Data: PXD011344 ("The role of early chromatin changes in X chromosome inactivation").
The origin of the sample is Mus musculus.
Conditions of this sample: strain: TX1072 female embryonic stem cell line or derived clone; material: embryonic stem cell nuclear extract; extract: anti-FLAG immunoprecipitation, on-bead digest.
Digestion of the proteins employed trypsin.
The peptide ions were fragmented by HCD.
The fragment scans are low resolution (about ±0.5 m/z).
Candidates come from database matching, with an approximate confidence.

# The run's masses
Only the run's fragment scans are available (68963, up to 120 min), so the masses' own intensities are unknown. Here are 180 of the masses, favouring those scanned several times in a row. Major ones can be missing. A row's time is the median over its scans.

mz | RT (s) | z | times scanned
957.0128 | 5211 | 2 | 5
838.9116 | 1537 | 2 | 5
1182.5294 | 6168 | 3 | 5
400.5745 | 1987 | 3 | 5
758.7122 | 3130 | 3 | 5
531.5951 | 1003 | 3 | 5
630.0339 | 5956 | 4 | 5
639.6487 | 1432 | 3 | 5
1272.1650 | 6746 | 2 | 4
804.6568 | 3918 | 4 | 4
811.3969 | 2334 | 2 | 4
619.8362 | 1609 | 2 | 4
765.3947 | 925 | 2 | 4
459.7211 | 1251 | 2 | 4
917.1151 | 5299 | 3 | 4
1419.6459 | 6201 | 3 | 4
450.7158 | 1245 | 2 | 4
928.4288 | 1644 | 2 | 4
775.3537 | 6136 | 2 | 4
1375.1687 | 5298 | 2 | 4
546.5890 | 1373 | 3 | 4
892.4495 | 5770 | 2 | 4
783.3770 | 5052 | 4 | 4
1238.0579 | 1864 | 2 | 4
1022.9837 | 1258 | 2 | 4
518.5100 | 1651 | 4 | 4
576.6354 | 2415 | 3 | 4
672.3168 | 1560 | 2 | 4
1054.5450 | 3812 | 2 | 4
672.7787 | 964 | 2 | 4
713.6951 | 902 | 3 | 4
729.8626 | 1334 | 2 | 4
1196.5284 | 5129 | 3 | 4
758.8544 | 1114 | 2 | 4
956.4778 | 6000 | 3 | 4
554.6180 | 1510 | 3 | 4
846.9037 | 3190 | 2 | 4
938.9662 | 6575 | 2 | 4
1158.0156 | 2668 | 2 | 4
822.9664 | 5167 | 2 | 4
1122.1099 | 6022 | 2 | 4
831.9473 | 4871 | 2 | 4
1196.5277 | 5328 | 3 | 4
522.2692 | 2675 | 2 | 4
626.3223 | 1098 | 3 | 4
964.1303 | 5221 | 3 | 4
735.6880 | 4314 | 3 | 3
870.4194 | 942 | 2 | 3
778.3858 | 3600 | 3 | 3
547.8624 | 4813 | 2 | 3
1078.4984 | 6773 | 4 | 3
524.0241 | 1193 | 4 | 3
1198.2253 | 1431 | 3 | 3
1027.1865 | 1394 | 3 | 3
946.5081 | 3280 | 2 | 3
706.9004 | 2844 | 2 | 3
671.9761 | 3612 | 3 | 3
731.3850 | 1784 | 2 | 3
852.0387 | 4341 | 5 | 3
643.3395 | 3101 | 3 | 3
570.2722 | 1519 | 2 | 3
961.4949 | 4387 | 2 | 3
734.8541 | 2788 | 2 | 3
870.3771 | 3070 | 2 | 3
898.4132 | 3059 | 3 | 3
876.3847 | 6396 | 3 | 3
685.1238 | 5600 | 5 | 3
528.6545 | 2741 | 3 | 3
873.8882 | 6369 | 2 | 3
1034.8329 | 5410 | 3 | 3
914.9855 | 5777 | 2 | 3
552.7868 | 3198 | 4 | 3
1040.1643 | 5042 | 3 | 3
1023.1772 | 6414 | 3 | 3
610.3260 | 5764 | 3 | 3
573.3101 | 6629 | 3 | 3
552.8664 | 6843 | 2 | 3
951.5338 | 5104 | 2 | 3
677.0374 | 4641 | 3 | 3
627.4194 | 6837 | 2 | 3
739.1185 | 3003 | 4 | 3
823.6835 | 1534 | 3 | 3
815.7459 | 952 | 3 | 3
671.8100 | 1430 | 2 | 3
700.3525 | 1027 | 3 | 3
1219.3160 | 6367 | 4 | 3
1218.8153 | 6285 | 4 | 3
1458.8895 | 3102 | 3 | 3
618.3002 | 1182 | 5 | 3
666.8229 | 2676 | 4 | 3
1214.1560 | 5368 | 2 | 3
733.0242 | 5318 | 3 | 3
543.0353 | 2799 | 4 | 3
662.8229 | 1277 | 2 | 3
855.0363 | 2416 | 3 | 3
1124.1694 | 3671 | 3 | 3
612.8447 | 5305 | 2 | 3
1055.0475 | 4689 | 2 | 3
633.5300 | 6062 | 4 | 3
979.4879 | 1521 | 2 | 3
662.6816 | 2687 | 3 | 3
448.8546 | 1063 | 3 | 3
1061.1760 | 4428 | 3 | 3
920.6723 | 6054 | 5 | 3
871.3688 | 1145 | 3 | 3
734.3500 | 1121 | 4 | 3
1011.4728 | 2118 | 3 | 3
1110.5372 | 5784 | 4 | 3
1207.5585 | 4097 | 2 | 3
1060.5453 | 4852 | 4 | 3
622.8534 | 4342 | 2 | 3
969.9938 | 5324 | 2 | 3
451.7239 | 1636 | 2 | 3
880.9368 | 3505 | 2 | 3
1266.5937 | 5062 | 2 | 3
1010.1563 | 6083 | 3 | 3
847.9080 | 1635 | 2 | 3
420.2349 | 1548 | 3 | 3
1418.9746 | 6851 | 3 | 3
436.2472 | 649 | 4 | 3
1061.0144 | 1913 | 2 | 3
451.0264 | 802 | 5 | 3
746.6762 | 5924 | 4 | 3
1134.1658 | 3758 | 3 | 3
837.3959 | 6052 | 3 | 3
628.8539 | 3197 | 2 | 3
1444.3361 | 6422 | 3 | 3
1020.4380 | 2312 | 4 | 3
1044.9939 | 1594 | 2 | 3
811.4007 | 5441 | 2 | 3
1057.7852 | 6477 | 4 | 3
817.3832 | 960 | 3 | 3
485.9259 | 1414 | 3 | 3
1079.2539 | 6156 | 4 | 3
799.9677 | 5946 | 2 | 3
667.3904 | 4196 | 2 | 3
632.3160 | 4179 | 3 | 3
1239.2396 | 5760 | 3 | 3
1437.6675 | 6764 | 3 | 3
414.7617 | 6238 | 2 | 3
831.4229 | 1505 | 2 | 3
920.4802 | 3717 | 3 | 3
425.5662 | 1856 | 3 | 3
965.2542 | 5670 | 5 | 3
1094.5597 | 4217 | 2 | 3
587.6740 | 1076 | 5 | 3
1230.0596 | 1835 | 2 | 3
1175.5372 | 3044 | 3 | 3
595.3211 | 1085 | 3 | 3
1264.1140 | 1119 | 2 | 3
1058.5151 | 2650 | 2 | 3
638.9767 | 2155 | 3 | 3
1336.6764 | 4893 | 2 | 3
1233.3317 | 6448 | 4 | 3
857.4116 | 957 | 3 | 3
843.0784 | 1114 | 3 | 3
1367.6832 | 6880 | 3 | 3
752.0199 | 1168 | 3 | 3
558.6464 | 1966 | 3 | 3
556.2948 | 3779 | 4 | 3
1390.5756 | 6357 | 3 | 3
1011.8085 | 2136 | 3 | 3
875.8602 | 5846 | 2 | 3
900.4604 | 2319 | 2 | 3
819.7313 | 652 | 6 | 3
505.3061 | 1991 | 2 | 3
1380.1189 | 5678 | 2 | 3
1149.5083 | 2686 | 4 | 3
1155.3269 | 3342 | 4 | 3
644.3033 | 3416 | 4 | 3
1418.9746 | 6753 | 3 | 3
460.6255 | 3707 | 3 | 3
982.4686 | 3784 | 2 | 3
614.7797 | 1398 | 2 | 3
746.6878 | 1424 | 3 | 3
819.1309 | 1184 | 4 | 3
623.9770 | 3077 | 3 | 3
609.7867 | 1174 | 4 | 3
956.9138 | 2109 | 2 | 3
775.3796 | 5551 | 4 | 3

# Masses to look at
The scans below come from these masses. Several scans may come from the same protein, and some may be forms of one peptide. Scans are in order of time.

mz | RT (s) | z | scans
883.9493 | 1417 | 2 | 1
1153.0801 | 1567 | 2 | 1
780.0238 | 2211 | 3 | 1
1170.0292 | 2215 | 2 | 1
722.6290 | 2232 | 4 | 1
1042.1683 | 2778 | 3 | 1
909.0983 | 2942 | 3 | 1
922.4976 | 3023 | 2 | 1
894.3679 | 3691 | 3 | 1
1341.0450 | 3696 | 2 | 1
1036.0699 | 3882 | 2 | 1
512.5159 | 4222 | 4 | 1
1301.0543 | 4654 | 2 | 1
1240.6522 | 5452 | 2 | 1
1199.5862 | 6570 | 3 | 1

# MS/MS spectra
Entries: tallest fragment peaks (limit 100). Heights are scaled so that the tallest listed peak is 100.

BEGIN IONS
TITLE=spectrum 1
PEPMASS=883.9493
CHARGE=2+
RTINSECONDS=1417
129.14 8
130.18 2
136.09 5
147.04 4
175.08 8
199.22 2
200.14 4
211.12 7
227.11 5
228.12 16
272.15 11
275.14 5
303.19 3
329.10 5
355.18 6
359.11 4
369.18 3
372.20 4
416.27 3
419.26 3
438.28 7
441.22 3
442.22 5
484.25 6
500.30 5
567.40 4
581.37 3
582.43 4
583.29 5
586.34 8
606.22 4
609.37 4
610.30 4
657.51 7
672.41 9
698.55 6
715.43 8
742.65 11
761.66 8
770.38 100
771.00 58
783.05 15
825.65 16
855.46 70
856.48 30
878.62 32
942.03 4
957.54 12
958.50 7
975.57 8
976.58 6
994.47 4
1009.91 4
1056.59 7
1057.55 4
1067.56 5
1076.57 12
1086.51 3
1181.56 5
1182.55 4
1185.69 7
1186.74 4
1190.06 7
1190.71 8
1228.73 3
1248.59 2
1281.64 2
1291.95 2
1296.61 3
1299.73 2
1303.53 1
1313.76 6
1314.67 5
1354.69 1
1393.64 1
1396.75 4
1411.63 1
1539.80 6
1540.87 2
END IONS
Leading candidate: VQPEQEVEIEARPDK (confidence 0.99)
Protein: KN motif and ankyrin repeat domain-containing protein 3 (Kank3, Q9Z1P7)
Fragment matches:
- y1-H2O, 129.14
- y1, 147.04
- a2, 200.14
- b2-NH3, 211.12
- b2, 228.12
- y3, 359.11
- b5, 582.43
- y5, 586.34
- y11(2+), 657.51
- y6, 715.43
- y13-H2O(2+), 761.66
- y13(2+), 770.38
- y14-H2O(2+), 825.65
- y8, 957.54
- y8+i, 958.50
- y9, 1056.59
- y9+i, 1057.55
- b10, 1181.56
- b10+i, 1182.55
- y10, 1185.69
- y10+i, 1186.74
- y11-NH3, 1296.61
- y11, 1313.76
- y11+i, 1314.67
- y13, 1539.80
- y13+i, 1540.87

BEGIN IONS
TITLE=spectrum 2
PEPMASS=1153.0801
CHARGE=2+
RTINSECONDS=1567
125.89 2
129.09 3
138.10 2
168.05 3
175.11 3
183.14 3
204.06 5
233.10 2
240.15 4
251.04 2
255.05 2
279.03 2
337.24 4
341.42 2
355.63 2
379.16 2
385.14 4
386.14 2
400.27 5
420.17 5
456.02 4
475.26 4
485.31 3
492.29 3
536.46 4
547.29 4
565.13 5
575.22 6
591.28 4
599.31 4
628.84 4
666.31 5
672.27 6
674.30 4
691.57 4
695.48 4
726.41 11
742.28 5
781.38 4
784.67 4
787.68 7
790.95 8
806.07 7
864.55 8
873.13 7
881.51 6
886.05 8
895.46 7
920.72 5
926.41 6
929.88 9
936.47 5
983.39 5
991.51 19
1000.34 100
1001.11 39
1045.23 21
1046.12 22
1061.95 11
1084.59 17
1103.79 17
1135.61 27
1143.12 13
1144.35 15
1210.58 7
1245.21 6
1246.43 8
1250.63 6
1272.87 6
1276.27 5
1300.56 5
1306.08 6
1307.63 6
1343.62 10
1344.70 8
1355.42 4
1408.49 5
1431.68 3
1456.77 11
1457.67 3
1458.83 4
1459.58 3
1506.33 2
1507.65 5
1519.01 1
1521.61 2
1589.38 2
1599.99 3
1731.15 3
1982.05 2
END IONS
Leading candidate: HWNHPDSEELPGPPIAKPQR (confidence 0.90)
Protein: Wings apart-like protein homolog (Wapl, Q65Z40)
Fragment matches:
- y1, 175.11
- y3, 400.27
- b3-H2O, 420.17
- a4, 547.29
- b4, 575.22
- y5, 599.31
- b5, 672.27
- y6-NH3, 695.48
- y18(2+), 991.51
- y19(2+), 1084.59
- prec-H2O(2+), 1144.35
- y13, 1431.68
- y18, 1982.05

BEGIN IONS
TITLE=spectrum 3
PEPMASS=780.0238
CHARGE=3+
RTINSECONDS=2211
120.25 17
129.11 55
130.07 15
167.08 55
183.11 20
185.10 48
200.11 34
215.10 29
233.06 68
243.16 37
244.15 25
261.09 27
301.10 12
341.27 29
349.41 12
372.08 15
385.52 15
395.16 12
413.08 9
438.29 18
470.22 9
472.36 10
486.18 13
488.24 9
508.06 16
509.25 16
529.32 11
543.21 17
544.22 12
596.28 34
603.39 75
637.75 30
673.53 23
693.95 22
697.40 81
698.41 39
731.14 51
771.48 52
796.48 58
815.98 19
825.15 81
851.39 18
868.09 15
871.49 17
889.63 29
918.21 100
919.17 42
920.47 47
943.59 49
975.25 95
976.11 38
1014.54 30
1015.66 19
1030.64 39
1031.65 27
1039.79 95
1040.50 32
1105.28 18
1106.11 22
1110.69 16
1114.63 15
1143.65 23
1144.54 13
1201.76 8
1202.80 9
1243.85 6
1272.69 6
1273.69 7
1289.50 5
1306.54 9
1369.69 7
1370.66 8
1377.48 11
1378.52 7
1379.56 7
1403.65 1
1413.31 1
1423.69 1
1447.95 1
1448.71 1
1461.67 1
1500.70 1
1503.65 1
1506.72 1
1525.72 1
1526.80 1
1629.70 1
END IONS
Leading candidate: EMENGEFDDKEAFVTSAYKK (confidence 0.99)
Protein: Nuclear speckle splicing regulatory protein 1 (Nsrp1, Q5NCR9)
Fragment matches:
- y1-H2O, 129.11
- a2, 233.06
- b2-H2O, 243.16
- b2, 261.09
- y6(2+), 349.41
- b3-H2O, 372.08
- y3, 438.29
- y8(2+), 472.36
- b4-H2O, 486.18
- y9(2+), 508.06
- y4, 509.25
- b5-H2O, 543.21
- y5, 596.28
- y12(2+), 693.95
- y6, 697.40
- y7, 796.48
- y14-H2O(2+), 815.98
- y14(2+), 825.15
- y15(2+), 889.63
- y16(2+), 918.21
- y8, 943.59
- y17(2+), 975.25
- y9, 1014.54
- y9+i, 1015.66
- y18(2+), 1039.79
- y19(2+), 1105.28
- y10, 1143.65
- y10+i, 1144.54
- b11-H2O, 1306.54
- y12-NH3, 1369.69
- y12-NH3+i, 1370.66
- b12-H2O, 1377.48

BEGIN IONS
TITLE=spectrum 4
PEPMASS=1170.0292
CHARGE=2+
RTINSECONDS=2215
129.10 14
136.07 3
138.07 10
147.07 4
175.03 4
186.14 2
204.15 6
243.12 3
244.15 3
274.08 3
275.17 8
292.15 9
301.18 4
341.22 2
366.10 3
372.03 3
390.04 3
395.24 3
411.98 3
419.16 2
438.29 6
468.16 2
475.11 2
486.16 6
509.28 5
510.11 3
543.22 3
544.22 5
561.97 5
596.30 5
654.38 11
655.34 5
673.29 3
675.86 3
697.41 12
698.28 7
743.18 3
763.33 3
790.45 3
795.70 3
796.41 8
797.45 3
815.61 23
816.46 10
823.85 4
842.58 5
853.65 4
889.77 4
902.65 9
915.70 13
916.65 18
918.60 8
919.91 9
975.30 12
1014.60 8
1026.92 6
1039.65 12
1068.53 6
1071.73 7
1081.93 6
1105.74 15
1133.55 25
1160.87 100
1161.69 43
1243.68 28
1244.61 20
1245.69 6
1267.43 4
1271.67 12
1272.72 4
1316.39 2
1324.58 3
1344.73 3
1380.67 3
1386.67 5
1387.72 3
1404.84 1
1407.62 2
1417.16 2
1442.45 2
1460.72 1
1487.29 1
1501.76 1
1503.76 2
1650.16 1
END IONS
Leading candidate: EMENGEFDDKEAFVTSAYKK selected as M+1 (confidence 0.70); another sequence or form (confidence 0.30)
Protein: Nuclear speckle splicing regulatory protein 1 (Nsrp1, Q5NCR9), if the peptide is right
Fragment matches:
- y1-H2O, 129.10
- immonium Y, 136.07
- y1, 147.07
- b2-H2O, 243.12
- y2, 275.17
- b3-H2O, 372.03
- b3, 390.04
- y3, 438.29
- b4-H2O, 486.16
- y4, 509.28
- b5-H2O, 543.22
- b5-NH3, 544.22
- y5, 596.30
- b6-NH3, 673.29
- y6, 697.41
- y6+i, 698.28
- y7, 796.41
- y7+i, 797.45
- b16(2+), 915.70
- y17(2+), 975.30
- y9, 1014.60
- y18(2+), 1039.65
- prec-H2O(2+), 1160.87
- y11, 1271.67
- y11+i, 1272.72
- b11, 1324.58
- y12, 1386.67
- y12+i, 1387.72
- y13, 1501.76

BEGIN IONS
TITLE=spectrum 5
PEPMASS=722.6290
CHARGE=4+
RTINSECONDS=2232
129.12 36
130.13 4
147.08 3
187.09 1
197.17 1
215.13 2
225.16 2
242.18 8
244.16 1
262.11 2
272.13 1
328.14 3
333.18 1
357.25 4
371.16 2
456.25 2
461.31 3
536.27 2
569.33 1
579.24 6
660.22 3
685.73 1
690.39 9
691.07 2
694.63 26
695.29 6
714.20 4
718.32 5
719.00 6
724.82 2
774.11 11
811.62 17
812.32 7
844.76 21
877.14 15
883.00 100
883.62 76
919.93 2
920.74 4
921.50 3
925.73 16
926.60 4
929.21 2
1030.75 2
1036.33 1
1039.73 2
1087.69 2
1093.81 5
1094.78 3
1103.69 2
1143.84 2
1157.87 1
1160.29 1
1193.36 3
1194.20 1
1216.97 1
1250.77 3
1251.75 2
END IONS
Leading candidate: QLPEFVPLDYSIPTEIPVMKCKPDK (confidence 0.90)
Protein: Large ribosomal subunit protein mL65 (Mrps30, Q9D0G0)
Fragment matches:
- y1-H2O, 129.12
- y1, 147.08
- b2, 242.18
- y2, 262.11
- y12(2+), 694.63
- b6, 714.20
- b7, 811.62
- y22-H2O(3+) or y22-NH3(3+), 844.76
- y23-H2O(3+) or y23-NH3(3+), 877.14
- y23(3+), 883.00
- y24(3+), 920.74

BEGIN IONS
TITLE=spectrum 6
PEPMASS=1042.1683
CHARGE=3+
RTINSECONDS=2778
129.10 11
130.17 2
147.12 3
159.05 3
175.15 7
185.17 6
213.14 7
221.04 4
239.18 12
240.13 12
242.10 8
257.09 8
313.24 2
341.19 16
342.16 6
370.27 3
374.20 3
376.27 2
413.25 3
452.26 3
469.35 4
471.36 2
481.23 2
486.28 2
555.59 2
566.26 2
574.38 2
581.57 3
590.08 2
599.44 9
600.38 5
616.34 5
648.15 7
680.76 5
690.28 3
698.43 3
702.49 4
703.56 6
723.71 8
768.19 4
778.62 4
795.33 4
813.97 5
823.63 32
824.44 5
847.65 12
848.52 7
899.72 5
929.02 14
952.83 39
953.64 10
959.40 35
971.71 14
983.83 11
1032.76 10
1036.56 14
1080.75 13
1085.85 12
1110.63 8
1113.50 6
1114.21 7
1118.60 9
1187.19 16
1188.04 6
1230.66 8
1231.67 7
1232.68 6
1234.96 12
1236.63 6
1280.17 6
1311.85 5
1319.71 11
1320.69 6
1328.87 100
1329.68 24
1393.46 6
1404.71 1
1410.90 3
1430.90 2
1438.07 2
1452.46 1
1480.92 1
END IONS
Leading candidate: VLQKPSVFGSDSDDDETSVSESLQREAAK (confidence 0.99)
Protein: Nuclear speckle splicing regulatory protein 1 (Nsrp1, Q5NCR9)
Fragment matches:
- y1-H2O, 129.10
- y1, 147.12
- a2, 185.17
- b2, 213.14
- a3, 313.24
- b3, 341.19
- b4, 469.35
- b5, 566.26
- y5, 574.38
- y6, 702.49
- y13(2+), 703.56
- y14(2+), 768.19
- b8, 899.72
- y26(3+), 929.02
- y27(3+), 971.71
- y18(2+), 983.83
- y19-H2O(2+) or y19-NH3(2+), 1032.76
- prec-H2O(3+), 1036.56
- y21(2+), 1113.50
- y10, 1118.60
- y22(2+), 1187.19
- y23(2+), 1236.63
- y24(2+), 1280.17
- y25-H2O(2+), 1319.71
- y25(2+), 1328.87

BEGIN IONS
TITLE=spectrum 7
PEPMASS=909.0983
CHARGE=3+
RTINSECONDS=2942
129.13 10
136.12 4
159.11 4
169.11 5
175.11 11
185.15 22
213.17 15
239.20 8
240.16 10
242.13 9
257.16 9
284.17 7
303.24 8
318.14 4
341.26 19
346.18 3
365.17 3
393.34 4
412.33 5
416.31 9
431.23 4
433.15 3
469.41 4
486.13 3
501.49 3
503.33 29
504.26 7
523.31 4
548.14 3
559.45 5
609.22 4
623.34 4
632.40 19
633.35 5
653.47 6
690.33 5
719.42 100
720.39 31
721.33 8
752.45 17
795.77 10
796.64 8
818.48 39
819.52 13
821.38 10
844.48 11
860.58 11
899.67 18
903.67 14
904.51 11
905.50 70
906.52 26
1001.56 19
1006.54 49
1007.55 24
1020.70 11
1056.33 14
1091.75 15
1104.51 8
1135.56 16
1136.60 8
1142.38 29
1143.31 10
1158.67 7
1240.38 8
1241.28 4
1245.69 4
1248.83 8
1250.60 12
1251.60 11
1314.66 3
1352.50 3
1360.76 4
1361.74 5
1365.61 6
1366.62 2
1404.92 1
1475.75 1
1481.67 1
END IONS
Against scan 6, this peptide measures about 399.21 Da lighter. Shared peaks include that scan's b2, b3, b4 and b8. Shifted by that mass: scan 6's y5 to 175.11 (y1 here), y6 to 303.24 (y2 here), y10 to 719.42 (y6 here).
Leading candidate: VLQKPSVFGSDSDDDETSVSESLQR (confidence 0.99)
Protein: Nuclear speckle splicing regulatory protein 1 (Nsrp1, Q5NCR9)
Fragment matches:
- y1, 175.11
- a2, 185.15
- b2, 213.17
- y2, 303.24
- b3, 341.26
- y3, 416.31
- b4, 469.41
- y4, 503.33
- y4+i, 504.26
- b12(2+), 623.34
- y5, 632.40
- y5+i, 633.35
- b6, 653.47
- y6, 719.42
- y6+i, 720.39
- b7, 752.45
- b15(2+) or y22(3+), 795.77
- y7, 818.48
- y7+i, 819.52
- b16(2+), 860.58
- b8, 899.67
- y8, 905.50
- y8+i, 906.52
- y9, 1006.54
- y9+i, 1007.55
- y10, 1135.56
- y10+i, 1136.60
- b11, 1158.67
- b12, 1245.69
- y11, 1250.60
- y11+i, 1251.60
- b13, 1360.76
- y12, 1365.61
- y12+i, 1366.62
- b14, 1475.75

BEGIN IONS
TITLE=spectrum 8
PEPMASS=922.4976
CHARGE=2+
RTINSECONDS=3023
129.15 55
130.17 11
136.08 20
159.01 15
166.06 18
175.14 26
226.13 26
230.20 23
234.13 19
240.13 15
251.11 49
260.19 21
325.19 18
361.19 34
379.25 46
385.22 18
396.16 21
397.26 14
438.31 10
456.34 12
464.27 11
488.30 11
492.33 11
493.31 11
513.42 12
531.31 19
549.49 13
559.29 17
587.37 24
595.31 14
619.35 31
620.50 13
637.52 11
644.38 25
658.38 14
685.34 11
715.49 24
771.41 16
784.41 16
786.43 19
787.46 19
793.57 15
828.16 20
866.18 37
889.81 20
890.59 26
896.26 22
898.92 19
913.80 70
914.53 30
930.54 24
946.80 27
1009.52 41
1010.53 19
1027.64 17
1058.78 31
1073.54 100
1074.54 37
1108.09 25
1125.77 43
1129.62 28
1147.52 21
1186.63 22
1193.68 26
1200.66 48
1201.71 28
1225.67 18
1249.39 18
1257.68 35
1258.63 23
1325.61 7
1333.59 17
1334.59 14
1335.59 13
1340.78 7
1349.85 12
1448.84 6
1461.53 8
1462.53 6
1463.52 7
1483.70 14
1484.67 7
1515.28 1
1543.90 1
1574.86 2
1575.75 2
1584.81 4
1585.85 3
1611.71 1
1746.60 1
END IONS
Leading candidate: IRDSFPTLQAAGPETKL (confidence 0.99)
Protein: StAR-related lipid transfer protein 8 (Stard8, Q8K031)
Fragment matches:
- y2, 260.19
- y3, 361.19
- b3, 385.22
- y5, 587.37
- b5, 619.35
- b5+i, 620.50
- y6, 644.38
- y7, 715.49
- y8, 786.43
- y16(2+), 866.18
- prec-H2O(2+), 913.80
- y9, 914.53
- b8, 930.54
- y10, 1027.64
- b9, 1058.78
- b10, 1129.62
- b11, 1200.66
- b11+i, 1201.71
- y12, 1225.67
- b12, 1257.68
- b12+i, 1258.63
- b14, 1483.70
- b14+i, 1484.67
- y15, 1574.86
- y15+i, 1575.75
- b15, 1584.81
- b15+i, 1585.85

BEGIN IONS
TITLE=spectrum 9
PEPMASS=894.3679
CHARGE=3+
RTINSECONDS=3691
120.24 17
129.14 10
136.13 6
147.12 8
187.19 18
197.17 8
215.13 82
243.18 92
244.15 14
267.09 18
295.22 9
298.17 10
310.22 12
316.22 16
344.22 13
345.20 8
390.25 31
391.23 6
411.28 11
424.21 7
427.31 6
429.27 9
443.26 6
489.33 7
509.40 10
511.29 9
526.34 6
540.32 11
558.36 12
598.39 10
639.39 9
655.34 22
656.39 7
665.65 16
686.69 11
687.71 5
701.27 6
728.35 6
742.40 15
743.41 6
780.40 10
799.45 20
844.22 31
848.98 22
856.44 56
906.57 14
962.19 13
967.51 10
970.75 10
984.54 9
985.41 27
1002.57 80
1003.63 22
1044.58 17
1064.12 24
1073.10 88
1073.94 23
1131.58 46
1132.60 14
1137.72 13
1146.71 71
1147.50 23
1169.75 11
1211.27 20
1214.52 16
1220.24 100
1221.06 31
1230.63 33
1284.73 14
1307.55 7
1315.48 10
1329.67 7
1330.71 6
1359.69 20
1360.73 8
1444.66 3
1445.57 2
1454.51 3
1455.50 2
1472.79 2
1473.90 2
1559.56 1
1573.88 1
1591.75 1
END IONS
Leading candidate: LEFFGFEDHDETGGDEGGSGSSNYK (confidence 0.99)
Protein: Wings apart-like protein homolog (Wapl, Q65Z40)
Fragment matches:
- immonium F, 120.24
- y1-H2O, 129.14
- immonium Y, 136.13
- y1, 147.12
- a2, 215.13
- b2, 243.18
- y2, 310.22
- b3, 390.25
- b3+i, 391.23
- y3, 424.21
- y4, 511.29
- y5, 598.39
- y6, 655.34
- y6+i, 656.39
- y7, 742.40
- y7+i, 743.41
- y16(2+), 780.40
- y8, 799.45
- y17(2+) or b15(2+), 848.98
- y9, 856.44
- y18(2+), 906.57
- b8-H2O or y10-H2O, 967.51
- b18(2+) or y19(2+), 970.75
- y10, 985.41
- y20(2+), 1044.58
- y21-H2O(2+), 1064.12
- y21(2+), 1073.10
- y22-H2O(2+), 1137.72
- y22(2+), 1146.71
- y23-H2O(2+), 1211.27
- y13, 1214.52
- y23(2+), 1220.24
- y24(2+), 1284.73
- y14, 1315.48
- y15, 1444.66
- y15+i, 1445.57
- y16, 1559.56

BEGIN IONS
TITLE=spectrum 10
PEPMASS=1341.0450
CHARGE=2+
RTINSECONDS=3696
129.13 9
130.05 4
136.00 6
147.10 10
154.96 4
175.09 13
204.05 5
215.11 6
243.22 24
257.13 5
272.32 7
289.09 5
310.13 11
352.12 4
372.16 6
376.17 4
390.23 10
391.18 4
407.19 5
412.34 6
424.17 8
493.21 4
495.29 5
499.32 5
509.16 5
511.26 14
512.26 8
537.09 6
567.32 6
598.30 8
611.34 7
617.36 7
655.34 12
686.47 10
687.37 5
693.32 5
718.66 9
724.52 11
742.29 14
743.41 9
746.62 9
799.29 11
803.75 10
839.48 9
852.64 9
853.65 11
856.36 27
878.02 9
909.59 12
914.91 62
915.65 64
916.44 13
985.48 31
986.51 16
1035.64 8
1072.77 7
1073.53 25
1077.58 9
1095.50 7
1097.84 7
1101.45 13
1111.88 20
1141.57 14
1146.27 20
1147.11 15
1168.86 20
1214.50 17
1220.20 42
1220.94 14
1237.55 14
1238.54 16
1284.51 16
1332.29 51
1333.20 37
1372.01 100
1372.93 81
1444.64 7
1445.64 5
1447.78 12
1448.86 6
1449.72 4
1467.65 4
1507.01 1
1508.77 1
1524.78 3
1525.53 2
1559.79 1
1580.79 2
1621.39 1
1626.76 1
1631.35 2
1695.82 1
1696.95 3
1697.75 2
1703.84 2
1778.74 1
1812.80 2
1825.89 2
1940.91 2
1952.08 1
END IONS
The same neutral mass as scan 9, at another charge and at about the same time. The peaks in common include scan 9's y6, y7, y8, y9, y13, y15, y23(2+) and y24(2+).
Leading candidate: LEFFGFEDHDETGGDEGGSGSSNYK (confidence 0.99)
Protein: Wings apart-like protein homolog (Wapl, Q65Z40)
Fragment matches:
- y1-H2O, 129.13
- immonium Y, 136.00
- y1, 147.10
- a2, 215.11
- b2, 243.22
- y2, 310.13
- b3-H2O, 372.16
- b3, 390.23
- y3-NH3, 407.19
- y3, 424.17
- y4-H2O, 493.21
- a4, 509.16
- y4, 511.26
- y5, 598.30
- y6, 655.34
- y7, 742.29
- y8, 799.29
- y9, 856.36
- y10 or b8, 985.48
- y20-H2O(2+), 1035.64
- y13, 1214.50
- y23(2+), 1220.20
- b10, 1237.55
- y24(2+), 1284.51
- prec-H2O(2+), 1332.29
- y15, 1444.64
- y15+i, 1445.64
- b12, 1467.65
- b13, 1524.78
- b16, 1825.89

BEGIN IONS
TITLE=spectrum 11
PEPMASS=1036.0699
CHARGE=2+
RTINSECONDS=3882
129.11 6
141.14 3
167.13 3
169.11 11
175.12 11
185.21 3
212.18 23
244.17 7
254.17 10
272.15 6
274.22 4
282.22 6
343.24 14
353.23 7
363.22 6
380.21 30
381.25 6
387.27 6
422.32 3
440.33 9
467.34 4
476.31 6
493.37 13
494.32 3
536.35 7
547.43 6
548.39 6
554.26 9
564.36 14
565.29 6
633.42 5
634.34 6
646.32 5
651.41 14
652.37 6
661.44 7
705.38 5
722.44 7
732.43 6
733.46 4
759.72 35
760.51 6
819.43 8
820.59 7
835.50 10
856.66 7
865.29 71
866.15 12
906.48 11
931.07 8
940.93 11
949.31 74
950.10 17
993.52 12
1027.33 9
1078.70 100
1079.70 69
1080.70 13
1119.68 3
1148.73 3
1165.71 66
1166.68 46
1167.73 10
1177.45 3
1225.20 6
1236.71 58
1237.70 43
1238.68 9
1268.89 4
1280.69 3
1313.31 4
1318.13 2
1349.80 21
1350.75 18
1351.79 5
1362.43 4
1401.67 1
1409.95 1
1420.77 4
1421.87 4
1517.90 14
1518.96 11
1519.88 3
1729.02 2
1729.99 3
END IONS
Leading candidate: SSPAPNPALASPGPAQLQLVR (confidence 0.99)
Protein: KN motif and ankyrin repeat domain-containing protein 3 (Kank3, Q9Z1P7)
Fragment matches:
- b2 or y1, 175.12
- a3, 244.17
- b3-H2O, 254.17
- b3, 272.15
- y2, 274.22
- b4, 343.24
- y3, 387.27
- b5-H2O, 422.32
- b5, 440.33
- b6-H2O, 536.35
- b6, 554.26
- b7-H2O, 633.42
- b7-NH3, 634.34
- b7, 651.41
- b7+i, 652.37
- b8-NH3, 705.38
- b8, 722.44
- y15(2+), 759.72
- b9, 835.50
- y17(2+), 865.29
- b10, 906.48
- y19(2+), 949.31
- b11, 993.52
- prec-H2O(2+), 1027.33
- y10, 1078.70
- y10+i, 1079.70
- a13, 1119.68
- y11-NH3, 1148.73
- y11, 1165.71
- y11+i, 1166.68
- y12, 1236.71
- y12+i, 1237.70
- y13, 1349.80
- y13+i, 1350.75
- y14, 1420.77
- y14+i, 1421.87
- y15, 1517.90
- y15+i, 1518.96
- y17, 1729.02

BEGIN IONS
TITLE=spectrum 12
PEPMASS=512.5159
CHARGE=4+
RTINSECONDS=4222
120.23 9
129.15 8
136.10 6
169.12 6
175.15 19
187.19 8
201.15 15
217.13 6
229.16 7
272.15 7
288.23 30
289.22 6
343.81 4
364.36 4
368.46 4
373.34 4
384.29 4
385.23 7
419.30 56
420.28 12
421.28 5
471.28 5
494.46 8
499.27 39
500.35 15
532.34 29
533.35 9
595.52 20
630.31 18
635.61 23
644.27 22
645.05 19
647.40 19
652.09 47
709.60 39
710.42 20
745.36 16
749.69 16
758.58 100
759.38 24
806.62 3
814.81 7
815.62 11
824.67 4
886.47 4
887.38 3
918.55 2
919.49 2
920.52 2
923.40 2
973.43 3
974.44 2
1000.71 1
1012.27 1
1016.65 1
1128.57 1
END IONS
Leading candidate: DRLNMDLDRASLDLMIR (confidence 0.99)
Protein: Wings apart-like protein homolog (Wapl, Q65Z40)
Fragment matches:
- y1, 175.15
- b2, 272.15
- y2, 288.23
- b6(2+), 373.34
- b3, 385.23
- y3, 419.30
- y3+i, 420.28
- a4, 471.28
- b4, 499.27
- b4+i, 500.35
- y4, 532.34
- y4+i, 533.35
- y10(2+), 595.52
- b5, 630.31
- b11-H2O(2+), 635.61
- b11(2+), 644.27
- y5, 647.40
- y11(2+), 652.09
- y12(2+), 709.60
- b6, 745.36
- b13-H2O(2+) or b13-NH3(2+), 749.69
- b13(2+), 758.58
- b14(2+), 814.81
- y8, 918.55
- b8, 973.43
- b8+i, 974.44

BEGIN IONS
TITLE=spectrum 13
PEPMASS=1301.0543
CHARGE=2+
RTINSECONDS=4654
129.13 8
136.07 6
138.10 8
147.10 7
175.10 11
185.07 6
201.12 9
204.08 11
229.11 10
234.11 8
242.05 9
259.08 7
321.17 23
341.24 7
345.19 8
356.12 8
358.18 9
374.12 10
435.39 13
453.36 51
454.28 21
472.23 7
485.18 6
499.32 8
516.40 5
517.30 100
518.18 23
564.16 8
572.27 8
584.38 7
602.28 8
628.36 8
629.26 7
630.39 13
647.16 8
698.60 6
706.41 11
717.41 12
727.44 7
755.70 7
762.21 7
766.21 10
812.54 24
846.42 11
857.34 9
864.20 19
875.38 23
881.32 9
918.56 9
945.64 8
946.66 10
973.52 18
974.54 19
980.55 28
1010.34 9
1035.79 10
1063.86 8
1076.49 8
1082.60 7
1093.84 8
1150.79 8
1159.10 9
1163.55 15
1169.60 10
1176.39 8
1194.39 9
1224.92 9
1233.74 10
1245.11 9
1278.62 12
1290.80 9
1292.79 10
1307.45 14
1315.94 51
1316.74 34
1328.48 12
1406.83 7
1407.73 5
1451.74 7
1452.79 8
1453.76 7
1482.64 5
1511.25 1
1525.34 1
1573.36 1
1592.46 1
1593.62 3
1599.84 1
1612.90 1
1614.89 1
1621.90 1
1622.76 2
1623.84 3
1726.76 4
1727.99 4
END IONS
Leading candidate: VEEEDTGDPFGFDSDDESLPVSSK (confidence 0.99)
Protein: Wings apart-like protein homolog (Wapl, Q65Z40)
Fragment matches:
- y1-H2O, 129.13
- y1, 147.10
- a2, 201.12
- b2, 229.11
- y2, 234.11
- y3, 321.17
- b3, 358.18
- y5-H2O, 499.32
- y5, 517.30
- y5+i, 518.18
- b5, 602.28
- y6, 630.39
- y7, 717.41
- y8, 846.42
- b8-H2O, 857.34
- y16(2+), 864.20
- b8, 875.38
- y10, 1076.49
- y11, 1163.55
- b11, 1176.39
- y12, 1278.62
- y14, 1482.64
- y16, 1726.76

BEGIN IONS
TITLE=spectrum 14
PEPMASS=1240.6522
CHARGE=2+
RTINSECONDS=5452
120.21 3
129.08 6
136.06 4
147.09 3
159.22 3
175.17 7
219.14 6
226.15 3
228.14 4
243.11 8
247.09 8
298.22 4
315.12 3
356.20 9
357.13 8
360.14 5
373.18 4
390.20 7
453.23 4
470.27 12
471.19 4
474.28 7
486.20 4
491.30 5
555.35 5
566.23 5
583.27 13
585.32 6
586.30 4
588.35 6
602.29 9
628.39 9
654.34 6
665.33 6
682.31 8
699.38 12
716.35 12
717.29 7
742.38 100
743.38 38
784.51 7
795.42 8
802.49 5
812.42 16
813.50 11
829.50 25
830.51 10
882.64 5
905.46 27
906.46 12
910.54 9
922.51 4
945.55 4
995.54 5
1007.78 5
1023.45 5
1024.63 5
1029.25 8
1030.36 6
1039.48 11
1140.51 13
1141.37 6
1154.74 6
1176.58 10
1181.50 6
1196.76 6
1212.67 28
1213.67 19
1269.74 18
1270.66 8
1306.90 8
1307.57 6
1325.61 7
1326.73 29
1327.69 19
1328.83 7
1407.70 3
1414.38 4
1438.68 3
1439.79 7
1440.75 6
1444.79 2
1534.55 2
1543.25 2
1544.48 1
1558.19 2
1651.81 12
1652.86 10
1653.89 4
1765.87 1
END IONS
Leading candidate: FVLNQNLPDLGGPPLYPGPTGSAR (confidence 0.99)
Protein: KN motif and ankyrin repeat domain-containing protein 3 (Kank3, Q9Z1P7)
Fragment matches:
- immonium Y, 136.06
- y1, 175.17
- a2, 219.14
- y2-H2O, 228.14
- b2, 247.09
- y3-H2O, 315.12
- b3, 360.14
- y4-NH3, 373.18
- y4, 390.20
- y5, 491.30
- b5-NH3, 585.32
- y6, 588.35
- b5, 602.29
- y7-NH3, 628.39
- b6-NH3, 699.38
- b6, 716.35
- b6+i, 717.29
- y8, 742.38
- y8+i, 743.38
- b7-NH3, 812.42
- b7-NH3+i, 813.50
- b7, 829.50
- b7+i, 830.51
- y9, 905.46
- y9+i, 906.46
- b9-H2O, 1023.45
- b10, 1154.74
- y12, 1212.67
- y12+i, 1213.67
- y13, 1269.74
- y13+i, 1270.66
- y14, 1326.73
- y14+i, 1327.69
- y15, 1439.79
- y15+i, 1440.75
- b14-H2O, 1444.79
- y17, 1651.81
- y17+i, 1652.86

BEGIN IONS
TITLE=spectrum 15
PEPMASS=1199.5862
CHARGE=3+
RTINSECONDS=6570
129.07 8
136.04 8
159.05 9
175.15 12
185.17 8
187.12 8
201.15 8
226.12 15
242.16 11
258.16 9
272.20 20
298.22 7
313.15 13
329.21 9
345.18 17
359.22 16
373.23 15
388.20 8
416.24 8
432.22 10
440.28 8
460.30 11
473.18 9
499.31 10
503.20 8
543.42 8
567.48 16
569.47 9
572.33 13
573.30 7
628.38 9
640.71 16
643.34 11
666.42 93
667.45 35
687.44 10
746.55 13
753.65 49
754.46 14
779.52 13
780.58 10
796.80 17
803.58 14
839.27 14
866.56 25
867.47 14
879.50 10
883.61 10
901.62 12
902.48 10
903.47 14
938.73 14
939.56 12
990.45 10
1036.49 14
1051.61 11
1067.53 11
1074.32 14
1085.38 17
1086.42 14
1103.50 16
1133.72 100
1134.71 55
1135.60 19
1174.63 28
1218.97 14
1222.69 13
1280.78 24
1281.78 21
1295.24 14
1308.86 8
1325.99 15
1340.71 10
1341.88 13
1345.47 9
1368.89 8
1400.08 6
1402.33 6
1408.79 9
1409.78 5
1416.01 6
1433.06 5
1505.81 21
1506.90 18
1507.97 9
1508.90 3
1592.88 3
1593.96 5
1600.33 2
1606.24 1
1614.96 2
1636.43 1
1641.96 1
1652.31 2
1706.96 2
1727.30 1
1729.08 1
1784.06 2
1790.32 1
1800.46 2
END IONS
Leading candidate: SPGAWTSSESLASDDGGASGALSPGAFPGLSLPPLSPR (confidence 0.99)
Protein: KN motif and ankyrin repeat domain-containing protein 3 (Kank3, Q9Z1P7)
Fragment matches:
- immonium W, 159.05
- y1, 175.15
- b2, 185.17
- b3, 242.16
- y2, 272.20
- b4, 313.15
- y3, 359.22
- b5, 499.31
- y11(2+), 567.48
- y5, 569.47
- a6, 572.33
- y6, 666.42
- y6+i, 667.45
- b7, 687.44
- y15(2+), 753.65
- y7, 779.52
- y8, 866.56
- y8+i, 867.47
- b9, 903.47
- b10, 990.45
- b11, 1103.50
- y11, 1133.72
- y11+i, 1134.71
- b12, 1174.63
- y12, 1280.78
- y12+i, 1281.78
- y28-H2O(2+), 1295.24
- y14, 1408.79
- y15, 1505.81
- y15+i, 1506.90
- y16, 1592.88

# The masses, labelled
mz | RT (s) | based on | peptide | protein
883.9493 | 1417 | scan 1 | VQPEQEVEIEARPDK | Kank3
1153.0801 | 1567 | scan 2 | HWNHPDSEELPGPPIAKPQR | Wapl
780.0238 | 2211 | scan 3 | EMENGEFDDKEAFVTSAYKK | Nsrp1
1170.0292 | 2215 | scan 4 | EMENGEFDDKEAFVTSAYKK selected as M+1 (uncertain) | Nsrp1, if the peptide is right
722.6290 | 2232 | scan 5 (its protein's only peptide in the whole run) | QLPEFVPLDYSIPTEIPVMKCKPDK | Mrps30 (rests on one peptide)
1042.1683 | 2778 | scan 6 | VLQKPSVFGSDSDDDETSVSESLQREAAK | Nsrp1
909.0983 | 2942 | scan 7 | VLQKPSVFGSDSDDDETSVSESLQR | Nsrp1
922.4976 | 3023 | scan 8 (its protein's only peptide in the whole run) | IRDSFPTLQAAGPETKL | Stard8 (rests on one peptide)
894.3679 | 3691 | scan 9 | LEFFGFEDHDETGGDEGGSGSSNYK | Wapl
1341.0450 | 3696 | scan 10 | LEFFGFEDHDETGGDEGGSGSSNYK | Wapl
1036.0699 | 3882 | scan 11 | SSPAPNPALASPGPAQLQLVR | Kank3
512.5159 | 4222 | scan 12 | DRLNMDLDRASLDLMIR | Wapl
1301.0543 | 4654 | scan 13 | VEEEDTGDPFGFDSDDESLPVSSK | Wapl
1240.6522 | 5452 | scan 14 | FVLNQNLPDLGGPPLYPGPTGSAR | Kank3
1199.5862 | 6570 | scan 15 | SPGAWTSSESLASDDGGASGALSPGAFPGLSLPPLSPR | Kank3

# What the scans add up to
- Scans 1, 11, 14 and 15: 4 peptides of KN motif and ankyrin repeat domain-containing protein 3 (Kank3, Q9Z1P7). These scans cover residues 4-27, 84-121, 166-186 and 228-242 of its 791 residues.
- Scans 2, 9, 10, 12 and 13: 4 peptides of Wings apart-like protein homolog (Wapl, Q65Z40). These scans cover residues 64-87, 434-458, 568-587 and 739-755 of its 1200 residues.
- Scans 3, 6 and 7: 3 peptides of Nuclear speckle splicing regulatory protein 1 (Nsrp1, Q5NCR9). These scans cover residues 22-50 and 130-149 of its 542 residues. Scan 4 may belong here too.